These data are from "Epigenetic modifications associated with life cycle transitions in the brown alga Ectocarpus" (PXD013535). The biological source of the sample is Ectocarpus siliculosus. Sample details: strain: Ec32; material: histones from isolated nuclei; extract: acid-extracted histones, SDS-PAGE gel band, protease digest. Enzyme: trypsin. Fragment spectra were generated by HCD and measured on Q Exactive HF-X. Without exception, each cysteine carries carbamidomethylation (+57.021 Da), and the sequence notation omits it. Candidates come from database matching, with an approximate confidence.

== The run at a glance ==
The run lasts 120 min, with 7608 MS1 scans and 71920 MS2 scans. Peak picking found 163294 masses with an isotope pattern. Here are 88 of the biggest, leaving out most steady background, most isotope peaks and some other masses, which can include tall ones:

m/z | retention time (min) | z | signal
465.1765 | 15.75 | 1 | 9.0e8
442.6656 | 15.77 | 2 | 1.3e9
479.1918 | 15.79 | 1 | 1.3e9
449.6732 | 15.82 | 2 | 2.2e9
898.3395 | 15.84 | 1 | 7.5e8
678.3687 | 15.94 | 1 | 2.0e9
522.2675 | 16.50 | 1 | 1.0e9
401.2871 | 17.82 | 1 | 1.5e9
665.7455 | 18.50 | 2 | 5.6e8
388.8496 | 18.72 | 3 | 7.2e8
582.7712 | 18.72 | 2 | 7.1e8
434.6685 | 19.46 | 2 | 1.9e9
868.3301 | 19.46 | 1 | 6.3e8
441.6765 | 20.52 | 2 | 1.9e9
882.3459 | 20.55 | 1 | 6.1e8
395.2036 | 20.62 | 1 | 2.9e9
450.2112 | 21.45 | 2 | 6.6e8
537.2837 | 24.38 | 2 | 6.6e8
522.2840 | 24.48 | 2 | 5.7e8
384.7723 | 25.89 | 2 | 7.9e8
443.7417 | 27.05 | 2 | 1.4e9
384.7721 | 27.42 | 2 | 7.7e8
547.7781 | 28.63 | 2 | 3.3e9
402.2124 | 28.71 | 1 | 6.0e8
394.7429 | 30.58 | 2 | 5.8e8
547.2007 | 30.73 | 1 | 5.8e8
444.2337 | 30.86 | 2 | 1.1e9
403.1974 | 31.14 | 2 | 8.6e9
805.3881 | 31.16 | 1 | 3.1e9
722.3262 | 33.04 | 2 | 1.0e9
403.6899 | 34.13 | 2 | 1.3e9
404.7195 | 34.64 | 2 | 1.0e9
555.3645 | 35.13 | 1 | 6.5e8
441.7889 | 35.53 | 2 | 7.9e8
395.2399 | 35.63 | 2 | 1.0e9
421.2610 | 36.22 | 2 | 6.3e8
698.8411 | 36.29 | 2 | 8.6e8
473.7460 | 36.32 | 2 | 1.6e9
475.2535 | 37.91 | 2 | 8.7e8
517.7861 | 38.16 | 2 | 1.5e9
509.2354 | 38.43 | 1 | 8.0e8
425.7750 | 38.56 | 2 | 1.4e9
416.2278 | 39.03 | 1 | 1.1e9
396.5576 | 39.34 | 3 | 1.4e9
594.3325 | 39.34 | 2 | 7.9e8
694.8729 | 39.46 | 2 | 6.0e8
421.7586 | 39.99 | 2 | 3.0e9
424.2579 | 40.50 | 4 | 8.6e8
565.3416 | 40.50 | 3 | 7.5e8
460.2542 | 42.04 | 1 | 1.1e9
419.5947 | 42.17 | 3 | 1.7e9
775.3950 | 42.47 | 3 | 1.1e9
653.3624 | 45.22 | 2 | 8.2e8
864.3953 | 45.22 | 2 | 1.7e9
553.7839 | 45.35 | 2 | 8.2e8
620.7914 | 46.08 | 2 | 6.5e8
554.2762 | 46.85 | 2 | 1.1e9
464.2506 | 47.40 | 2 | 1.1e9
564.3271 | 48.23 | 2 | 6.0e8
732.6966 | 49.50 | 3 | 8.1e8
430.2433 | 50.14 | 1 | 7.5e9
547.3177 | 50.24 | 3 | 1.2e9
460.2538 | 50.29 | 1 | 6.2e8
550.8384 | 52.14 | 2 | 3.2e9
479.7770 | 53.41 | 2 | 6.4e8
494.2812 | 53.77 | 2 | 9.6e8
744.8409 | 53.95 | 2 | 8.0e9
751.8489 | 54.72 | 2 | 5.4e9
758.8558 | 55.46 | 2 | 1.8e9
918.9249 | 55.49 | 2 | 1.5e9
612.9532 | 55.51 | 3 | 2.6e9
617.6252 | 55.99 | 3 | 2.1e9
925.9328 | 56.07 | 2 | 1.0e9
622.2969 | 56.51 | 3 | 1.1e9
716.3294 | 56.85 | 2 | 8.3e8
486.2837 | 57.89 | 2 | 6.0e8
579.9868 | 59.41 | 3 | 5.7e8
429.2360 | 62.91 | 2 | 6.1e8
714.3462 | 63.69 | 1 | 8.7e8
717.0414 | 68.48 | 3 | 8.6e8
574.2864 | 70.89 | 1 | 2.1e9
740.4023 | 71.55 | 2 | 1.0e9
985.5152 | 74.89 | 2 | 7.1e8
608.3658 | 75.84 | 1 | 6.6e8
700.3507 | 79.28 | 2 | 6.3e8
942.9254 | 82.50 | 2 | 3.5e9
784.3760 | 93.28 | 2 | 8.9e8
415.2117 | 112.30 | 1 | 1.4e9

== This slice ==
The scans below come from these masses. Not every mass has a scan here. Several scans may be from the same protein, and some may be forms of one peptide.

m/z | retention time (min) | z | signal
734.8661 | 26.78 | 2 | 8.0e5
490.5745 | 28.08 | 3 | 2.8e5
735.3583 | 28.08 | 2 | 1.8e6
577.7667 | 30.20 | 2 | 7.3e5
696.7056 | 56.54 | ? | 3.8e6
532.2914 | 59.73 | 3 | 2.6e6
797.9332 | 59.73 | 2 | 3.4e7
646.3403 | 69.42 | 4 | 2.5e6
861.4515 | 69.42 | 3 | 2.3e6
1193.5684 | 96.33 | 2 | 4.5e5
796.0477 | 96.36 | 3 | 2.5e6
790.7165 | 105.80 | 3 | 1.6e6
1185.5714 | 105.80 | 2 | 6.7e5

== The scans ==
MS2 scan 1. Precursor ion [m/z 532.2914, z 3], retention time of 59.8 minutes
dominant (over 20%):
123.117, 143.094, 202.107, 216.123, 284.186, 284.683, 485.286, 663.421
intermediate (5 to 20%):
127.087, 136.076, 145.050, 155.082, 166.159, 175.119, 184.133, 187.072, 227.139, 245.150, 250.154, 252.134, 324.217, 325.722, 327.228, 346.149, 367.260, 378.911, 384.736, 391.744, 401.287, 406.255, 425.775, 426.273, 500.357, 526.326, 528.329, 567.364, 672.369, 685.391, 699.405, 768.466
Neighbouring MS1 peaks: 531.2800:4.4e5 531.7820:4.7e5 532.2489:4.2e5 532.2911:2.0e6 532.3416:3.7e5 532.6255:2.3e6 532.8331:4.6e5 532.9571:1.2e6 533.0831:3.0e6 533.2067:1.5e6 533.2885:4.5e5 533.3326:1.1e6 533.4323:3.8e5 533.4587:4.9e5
Putative peptide: GPPPPTGEAQYVILR
Posterior probability: 0.90
From: 60S ribosomal protein L12 (Esi_0194_0014, D7FPM0)
Annotated peaks: 175.119 = y1+, 401.287 = y3+, 500.357 = y4+, 663.421 = y5+, 672.369 = y12++, 155.082 = b2+, 252.134 = b3+, 127.087 = a2+, 136.076 = immonium Y

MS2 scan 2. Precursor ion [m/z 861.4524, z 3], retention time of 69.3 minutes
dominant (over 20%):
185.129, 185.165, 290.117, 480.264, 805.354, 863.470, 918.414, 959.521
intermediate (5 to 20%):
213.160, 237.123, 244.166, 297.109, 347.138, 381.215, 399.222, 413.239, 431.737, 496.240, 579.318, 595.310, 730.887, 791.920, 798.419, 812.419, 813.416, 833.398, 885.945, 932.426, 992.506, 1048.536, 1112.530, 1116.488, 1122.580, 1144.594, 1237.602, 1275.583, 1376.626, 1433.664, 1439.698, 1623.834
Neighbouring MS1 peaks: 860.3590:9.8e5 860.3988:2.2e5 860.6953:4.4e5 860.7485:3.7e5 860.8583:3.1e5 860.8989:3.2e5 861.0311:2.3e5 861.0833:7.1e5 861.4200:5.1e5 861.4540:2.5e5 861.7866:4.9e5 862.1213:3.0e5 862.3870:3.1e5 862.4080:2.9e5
Putative peptide: IALDVKDKLEGYDYPPAVVDAYK
Posterior probability: 0.90
From: Uncharacterized protein (Esi_0159_0041, D7FLE5)
Annotated peaks: 381.215 = y3+, 496.240 = y4+, 595.310 = y5+, 431.737 = y8++, 959.521 = y9+, 480.264 = y9++, 1122.580 = y10+, 1237.602 = y11+, 185.129 = b2+, 413.239 = b4+, 730.887 = b13++, 1623.834 = b14+, 812.419 = b14++, 1439.698 = y13-H2O+, 399.222 = int ALDV, 579.318 = int PPAVVD

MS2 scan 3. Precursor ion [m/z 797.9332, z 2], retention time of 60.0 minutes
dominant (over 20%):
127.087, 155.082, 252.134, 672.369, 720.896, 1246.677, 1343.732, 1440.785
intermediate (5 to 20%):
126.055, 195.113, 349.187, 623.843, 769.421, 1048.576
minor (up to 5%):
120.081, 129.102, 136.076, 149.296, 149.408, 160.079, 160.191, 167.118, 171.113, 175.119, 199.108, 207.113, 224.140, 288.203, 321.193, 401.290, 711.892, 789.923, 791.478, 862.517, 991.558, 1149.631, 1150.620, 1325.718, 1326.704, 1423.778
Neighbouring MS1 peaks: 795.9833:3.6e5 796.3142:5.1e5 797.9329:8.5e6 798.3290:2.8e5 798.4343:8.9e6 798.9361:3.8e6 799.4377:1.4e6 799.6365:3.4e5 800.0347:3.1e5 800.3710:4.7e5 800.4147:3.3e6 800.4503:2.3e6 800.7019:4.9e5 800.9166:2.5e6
The same neutral mass as scan 1, in a different charge state and at about the same time. The peaks in common include scan 1's b2+, b3+, y1+, y3+ and y12++.
Putative peptide: GPPPPTGEAQYVILR
Posterior probability: 0.99
From: 60S ribosomal protein L12 (Esi_0194_0014, D7FPM0)
Annotated peaks: 175.119 = y1+, 288.203 = y2+, 401.290 = y3+, 791.478 = y6+, 862.517 = y7+, 991.558 = y8+, 1048.576 = y9+, 1149.631 = y10+, 1246.677 = y11+, 623.843 = y11++, 1343.732 = y12+, 672.369 = y12++, 1440.785 = y13+, 720.896 = y13++, 769.421 = y14++, 155.082 = b2+, 252.134 = b3+, 349.187 = b4+, 1325.718 = y12-H2O+, 1326.704 = y12-NH3+, 711.892 = y13-H2O++, 127.087 = a2+, 224.140 = a3+, 321.193 = a4+, 167.118 = int PP-CO, 171.113 = int PT-CO, 195.113 = int PP, 199.108 = int PT, 136.076 = immonium Y

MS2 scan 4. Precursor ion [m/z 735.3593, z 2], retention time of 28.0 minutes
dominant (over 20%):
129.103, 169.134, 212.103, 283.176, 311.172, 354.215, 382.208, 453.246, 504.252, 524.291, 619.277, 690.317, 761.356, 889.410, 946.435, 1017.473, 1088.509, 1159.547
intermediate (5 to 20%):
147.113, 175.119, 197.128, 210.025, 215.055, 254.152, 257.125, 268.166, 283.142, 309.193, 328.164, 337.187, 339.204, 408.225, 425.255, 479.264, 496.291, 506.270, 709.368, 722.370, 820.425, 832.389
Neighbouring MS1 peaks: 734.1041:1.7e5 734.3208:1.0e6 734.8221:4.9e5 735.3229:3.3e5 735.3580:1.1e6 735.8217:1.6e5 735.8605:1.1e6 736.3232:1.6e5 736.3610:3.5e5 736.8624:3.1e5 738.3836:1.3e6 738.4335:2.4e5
Putative peptide: GGPVAAAGGAAAN(deam)GGSGAR
Posterior probability: 0.99
From: Uncharacterized protein (Esi_0159_0041, D7FLE5)
Annotated peaks: 175.119 = y1+, 504.252 = y6+, 619.277 = y7+, 690.317 = y8+, 761.356 = y9+, 832.389 = y10+, 889.410 = y11+, 946.435 = y12+, 1017.473 = y13+, 1088.509 = y14+, 1159.547 = y15+, 212.103 = b3+, 311.172 = b4+, 382.208 = b5+, 453.246 = b6+, 709.368 = b10+, 506.270 = b7-H2O+, 283.176 = a4+, 354.215 = a5+, 169.134 = int PV-CO, 197.128 = int PV, 254.152 = int GPV, 257.125 = int AAGG, 268.166 = int PVA, 339.204 = int PVAA

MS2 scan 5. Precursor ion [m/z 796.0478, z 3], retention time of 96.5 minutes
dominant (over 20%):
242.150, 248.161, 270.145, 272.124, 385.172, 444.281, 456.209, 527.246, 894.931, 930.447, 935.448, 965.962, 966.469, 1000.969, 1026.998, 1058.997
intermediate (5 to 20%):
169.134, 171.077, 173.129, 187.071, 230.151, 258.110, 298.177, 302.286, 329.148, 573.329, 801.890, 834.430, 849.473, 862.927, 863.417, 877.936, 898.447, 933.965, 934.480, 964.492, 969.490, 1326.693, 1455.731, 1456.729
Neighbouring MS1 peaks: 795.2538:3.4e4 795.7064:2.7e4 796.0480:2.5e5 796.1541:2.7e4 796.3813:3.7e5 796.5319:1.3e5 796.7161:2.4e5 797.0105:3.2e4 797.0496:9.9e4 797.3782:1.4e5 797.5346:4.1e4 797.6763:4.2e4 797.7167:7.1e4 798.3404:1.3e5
Putative peptide: (ac)-AGVDAAAWM(ox)ESFKDYLEPVTK
Posterior probability: 0.99
From: Uncharacterized protein (Esi_0159_0041, D7FLE5)
Annotated peaks: 248.161 = y2+, 444.281 = y4+, 573.329 = y5+, 849.473 = y7+, 964.492 = y8+, 1326.693 = y11+, 1455.731 = y12+, 801.890 = y13++, 894.931 = y14++, 930.447 = y15++, 965.962 = y16++, 1058.997 = y18++, 171.077 = b2+, 270.145 = b3+, 385.172 = b4+, 456.209 = b5+, 527.246 = b6+, 230.151 = y2-H2O+, 862.927 = y14-CH4SO++, 898.447 = y15-CH4SO++, 933.965 = y16-CH4SO++, 1026.998 = y18-CH4SO++, 242.150 = a3+, 187.071 = int DA, 258.110 = int DAA, 272.124 = int GVD, 298.177 = int PVT, 329.148 = int DAAA, 966.469 = y16++ M+1, 1456.729 = y12+ M+1

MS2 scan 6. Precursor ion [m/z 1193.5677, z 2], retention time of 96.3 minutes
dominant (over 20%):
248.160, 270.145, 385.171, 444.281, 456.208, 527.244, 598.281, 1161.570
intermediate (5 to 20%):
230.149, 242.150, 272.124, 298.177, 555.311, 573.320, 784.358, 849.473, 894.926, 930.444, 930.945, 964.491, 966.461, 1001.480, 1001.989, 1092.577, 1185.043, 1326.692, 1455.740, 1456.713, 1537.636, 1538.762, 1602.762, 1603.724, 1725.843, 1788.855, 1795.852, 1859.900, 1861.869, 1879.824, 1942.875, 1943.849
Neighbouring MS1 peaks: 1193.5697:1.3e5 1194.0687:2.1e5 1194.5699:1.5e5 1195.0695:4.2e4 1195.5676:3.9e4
The same neutral mass as scan 5, in a different charge state and at about the same time. Recurring here: that scan's y4+, y5+, y7+, y8+, y11+, y12+, y14++ and y15++.
Putative peptide: (ac)-AGVDAAAWM(ox)ESFKDYLEPVTK
Posterior probability: 0.99
From: Uncharacterized protein (Esi_0159_0041, D7FLE5)
Annotated peaks: 248.160 = y2+, 444.281 = y4+, 573.320 = y5+, 849.473 = y7+, 964.491 = y8+, 1092.577 = y9+, 1326.692 = y11+, 1455.740 = y12+, 1602.762 = y13+, 1788.855 = y14+, 894.926 = y14++, 1859.900 = y15+, 930.444 = y15++, 1001.480 = y17++, 270.145 = b3+, 385.171 = b4+, 456.208 = b5+, 527.244 = b6+, 598.281 = b7+, 784.358 = b8+, 1537.636 = b14+, 1942.875 = b17+, 230.149 = y2-H2O+, 555.311 = y5-H2O+, 1538.762 = y13-CH4SO+, 242.150 = a3+, 1161.570 = precursor-CH4SO++, 1185.043 = precursor-NH3++, 272.124 = int GVD, 298.177 = int PVT, 930.945 = y15++ M+1, 1001.989 = y17++ M+1

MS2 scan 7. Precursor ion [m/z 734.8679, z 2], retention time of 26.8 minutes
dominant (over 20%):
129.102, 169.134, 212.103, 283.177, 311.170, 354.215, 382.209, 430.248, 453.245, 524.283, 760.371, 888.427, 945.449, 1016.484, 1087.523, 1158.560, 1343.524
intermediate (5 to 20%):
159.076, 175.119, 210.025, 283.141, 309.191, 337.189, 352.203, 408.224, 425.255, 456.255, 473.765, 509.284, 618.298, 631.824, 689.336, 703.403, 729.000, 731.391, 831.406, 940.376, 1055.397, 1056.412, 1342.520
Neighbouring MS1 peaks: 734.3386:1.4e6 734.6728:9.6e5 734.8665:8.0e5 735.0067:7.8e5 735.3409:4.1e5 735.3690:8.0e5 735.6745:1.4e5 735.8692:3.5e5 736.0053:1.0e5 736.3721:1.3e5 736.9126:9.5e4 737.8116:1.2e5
Compared with scan 4, this peptide measures about 0.98 Da lighter. Shared peaks include scan 4's b3+, b4+, b5+, b6+ and y1+. Shifted by that mass: that scan's y7+ to 618.298, y8+ to 689.336, y9+ to 760.371, y10+ to 831.406, y11+ to 888.427.
Putative peptide: GGPVAAAGGAAANGGSGAR
Posterior probability: 0.99
From: Uncharacterized protein (Esi_0159_0041, D7FLE5)
Annotated peaks: 175.119 = y1+, 618.298 = y7+, 689.336 = y8+, 760.371 = y9+, 831.406 = y10+, 888.427 = y11+, 945.449 = y12+, 1016.484 = y13+, 1087.523 = y14+, 1158.560 = y15+, 212.103 = b3+, 311.170 = b4+, 382.209 = b5+, 453.245 = b6+, 524.283 = b7+, 283.177 = a4+, 354.215 = a5+

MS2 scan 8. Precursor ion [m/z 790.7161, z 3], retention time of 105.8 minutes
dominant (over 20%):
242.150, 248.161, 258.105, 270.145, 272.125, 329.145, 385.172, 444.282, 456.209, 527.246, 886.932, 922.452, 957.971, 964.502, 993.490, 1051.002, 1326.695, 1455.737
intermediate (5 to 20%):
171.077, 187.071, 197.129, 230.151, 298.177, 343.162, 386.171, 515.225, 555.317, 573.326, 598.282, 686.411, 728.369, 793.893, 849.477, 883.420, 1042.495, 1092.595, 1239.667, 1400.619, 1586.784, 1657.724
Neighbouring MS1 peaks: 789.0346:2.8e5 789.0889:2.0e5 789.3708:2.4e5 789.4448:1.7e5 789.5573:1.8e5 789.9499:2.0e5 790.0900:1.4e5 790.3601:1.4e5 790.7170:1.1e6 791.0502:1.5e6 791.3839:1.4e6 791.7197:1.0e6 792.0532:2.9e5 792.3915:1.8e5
Compared with scan 6, this peptide measures about 15.99 Da lighter. The peaks in common include scan 6's y2+, y4+, y5+, y7+, y8+, y9+, y11+ and y12+. Shifted by that mass, divided by the ion's charge: scan 6's y13+ to 1586.784, y14++ to 886.932, y15++ to 922.452, y17++ to 993.490.
Putative peptide: (ac)-AGVDAAAWMESFKDYLEPVTK
Posterior probability: 0.99
From: Uncharacterized protein (Esi_0159_0041, D7FLE5)
Annotated peaks: 248.161 = y2+, 444.282 = y4+, 573.326 = y5+, 686.411 = y6+, 849.477 = y7+, 964.502 = y8+, 1092.595 = y9+, 1239.667 = y10+, 1326.695 = y11+, 1455.737 = y12+, 728.369 = y12++, 1586.784 = y13+, 793.893 = y13++, 886.932 = y14++, 922.452 = y15++, 957.971 = y16++, 993.490 = y17++, 1051.002 = y18++, 171.077 = b2+, 270.145 = b3+, 385.172 = b4+, 456.209 = b5+, 527.246 = b6+, 598.282 = b7+, 230.151 = y2-H2O+, 555.317 = y5-H2O+, 1042.495 = y18-NH3++, 242.150 = a3+, 187.071 = int DA, 197.129 = int PV, 272.125 = int GVD, 298.177 = int PVT, 329.145 = int DAAA, 343.162 = int GVDA

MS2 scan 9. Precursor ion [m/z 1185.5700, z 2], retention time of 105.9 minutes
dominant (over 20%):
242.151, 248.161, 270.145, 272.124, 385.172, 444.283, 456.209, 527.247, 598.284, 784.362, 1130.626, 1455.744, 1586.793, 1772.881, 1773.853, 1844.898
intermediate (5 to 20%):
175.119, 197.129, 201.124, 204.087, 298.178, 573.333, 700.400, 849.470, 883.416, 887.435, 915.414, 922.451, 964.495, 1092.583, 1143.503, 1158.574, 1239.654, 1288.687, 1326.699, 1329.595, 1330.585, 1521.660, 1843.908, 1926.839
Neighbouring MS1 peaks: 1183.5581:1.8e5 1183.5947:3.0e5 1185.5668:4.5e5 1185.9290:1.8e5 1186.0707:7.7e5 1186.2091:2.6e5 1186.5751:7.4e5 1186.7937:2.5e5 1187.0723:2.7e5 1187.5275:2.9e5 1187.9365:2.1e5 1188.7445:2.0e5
Same neutral mass as scan 8, at another charge and at about the same time. Recurring here: that scan's y7+, y8+, y9+, y10+, y11+, y12+, y13+ and y15++.
Putative peptide: (ac)-AGVDAAAWMESFKDYLEPVTK
Posterior probability: 0.99
From: Uncharacterized protein (Esi_0159_0041, D7FLE5)
Annotated peaks: 248.161 = y2+, 444.283 = y4+, 573.333 = y5+, 849.470 = y7+, 964.495 = y8+, 1092.583 = y9+, 1239.654 = y10+, 1326.699 = y11+, 1455.744 = y12+, 1586.793 = y13+, 1772.881 = y14+, 1843.908 = y15+, 922.451 = y15++, 270.145 = b3+, 385.172 = b4+, 456.209 = b5+, 527.247 = b6+, 598.284 = b7+, 784.362 = b8+, 915.414 = b9+, 1521.660 = b14+, 1926.839 = b17+, 242.151 = a3+, 197.129 = int PV, 201.124 = int VT, 272.124 = int GVD, 298.178 = int PVT, 1844.898 = y15+ M+1

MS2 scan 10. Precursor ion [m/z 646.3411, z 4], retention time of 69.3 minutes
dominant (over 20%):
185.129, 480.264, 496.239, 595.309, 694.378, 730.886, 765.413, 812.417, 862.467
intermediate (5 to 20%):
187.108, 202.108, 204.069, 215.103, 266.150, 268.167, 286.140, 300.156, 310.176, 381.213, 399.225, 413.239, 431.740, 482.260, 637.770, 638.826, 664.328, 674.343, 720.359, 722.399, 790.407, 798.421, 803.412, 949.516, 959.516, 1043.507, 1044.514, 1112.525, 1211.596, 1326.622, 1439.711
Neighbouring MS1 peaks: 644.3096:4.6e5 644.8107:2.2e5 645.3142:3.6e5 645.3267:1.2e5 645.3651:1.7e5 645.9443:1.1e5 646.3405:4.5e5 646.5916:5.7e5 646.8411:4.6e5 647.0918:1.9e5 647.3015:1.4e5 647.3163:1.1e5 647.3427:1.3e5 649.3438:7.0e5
The same neutral mass as scan 2, in a different charge state and at about the same time. The peaks in common include scan 2's b13++, b14++, y3+, y4+, y5+, y8++, y9+ and y9++.
Putative peptide: IALDVKDKLEGYDYPPAVVDAYK
Posterior probability: 0.99
From: Uncharacterized protein (Esi_0159_0041, D7FLE5)
Annotated peaks: 310.176 = y2+, 381.213 = y3+, 496.239 = y4+, 595.309 = y5+, 694.378 = y6+, 765.413 = y7+, 862.467 = y8+, 431.740 = y8++, 959.516 = y9+, 480.264 = y9++, 185.129 = b2+, 413.239 = b4+, 730.886 = b13++, 812.417 = b14++, 803.412 = b14-H2O++, 187.108 = int DV-CO, 215.103 = int DV, 266.150 = int PPA, 268.167 = int PAV, 286.140 = int VDA, 300.156 = int ALD, 399.225 = int ALDV, 482.260 = int PAVVD

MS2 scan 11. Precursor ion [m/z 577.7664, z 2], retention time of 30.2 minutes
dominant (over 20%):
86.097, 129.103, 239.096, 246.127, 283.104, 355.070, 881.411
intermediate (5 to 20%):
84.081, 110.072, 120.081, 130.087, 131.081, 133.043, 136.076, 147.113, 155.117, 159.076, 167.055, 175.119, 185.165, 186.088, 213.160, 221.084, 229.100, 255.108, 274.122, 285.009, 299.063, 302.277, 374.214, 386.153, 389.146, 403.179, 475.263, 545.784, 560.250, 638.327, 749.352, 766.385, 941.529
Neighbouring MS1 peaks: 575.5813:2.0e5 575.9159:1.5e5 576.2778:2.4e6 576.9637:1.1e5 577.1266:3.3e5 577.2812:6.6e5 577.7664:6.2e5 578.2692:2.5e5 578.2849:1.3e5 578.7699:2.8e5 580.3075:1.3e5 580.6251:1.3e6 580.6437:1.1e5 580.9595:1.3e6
Putative peptide: CIDQYTAQR
Posterior probability: 0.99
From: Uncharacterized protein (Esi_0289_0008, D7FV53)
Annotated peaks: 175.119 = y1+, 374.214 = y3+, 475.263 = y4+, 638.327 = y5+, 766.385 = y6+, 881.411 = y7+, 274.122 = b2+, 389.146 = b3+, 749.352 = y6-NH3+, 133.043 = a1+, 246.127 = a2+, 86.097 = immonium L/I, 136.076 = immonium Y

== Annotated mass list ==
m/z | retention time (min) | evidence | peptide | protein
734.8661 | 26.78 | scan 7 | GGPVAAAGGAAANGGSGAR | Uncharacterized protein (D7FLE5)
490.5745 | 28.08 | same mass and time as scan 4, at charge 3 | GGPVAAAGGAAAN(deam)GGSGAR | Uncharacterized protein (D7FLE5)
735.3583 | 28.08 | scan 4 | GGPVAAAGGAAAN(deam)GGSGAR | Uncharacterized protein (D7FLE5)
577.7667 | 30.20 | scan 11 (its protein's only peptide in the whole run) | CIDQYTAQR | Uncharacterized protein (D7FV53) (rests on one peptide)
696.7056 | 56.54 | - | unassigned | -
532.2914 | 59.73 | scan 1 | GPPPPTGEAQYVILR | 60S ribosomal protein L12 (D7FPM0)
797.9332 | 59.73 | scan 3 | GPPPPTGEAQYVILR | 60S ribosomal protein L12 (D7FPM0)
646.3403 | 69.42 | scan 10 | IALDVKDKLEGYDYPPAVVDAYK | Uncharacterized protein (D7FLE5)
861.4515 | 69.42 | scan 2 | IALDVKDKLEGYDYPPAVVDAYK | Uncharacterized protein (D7FLE5)
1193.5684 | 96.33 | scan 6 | (ac)-AGVDAAAWM(ox)ESFKDYLEPVTK | Uncharacterized protein (D7FLE5)
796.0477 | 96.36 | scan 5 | (ac)-AGVDAAAWM(ox)ESFKDYLEPVTK | Uncharacterized protein (D7FLE5)
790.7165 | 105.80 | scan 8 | (ac)-AGVDAAAWMESFKDYLEPVTK | Uncharacterized protein (D7FLE5)
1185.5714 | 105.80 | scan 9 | (ac)-AGVDAAAWMESFKDYLEPVTK | Uncharacterized protein (D7FLE5)

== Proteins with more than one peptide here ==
- Scans 2, 4, 5, 6, 7, 8, 9 and 10: 3 peptides of Uncharacterized protein (Esi_0159_0041, D7FLE5). These scans cover residues 2-45 and 115-133 of its 305 residues.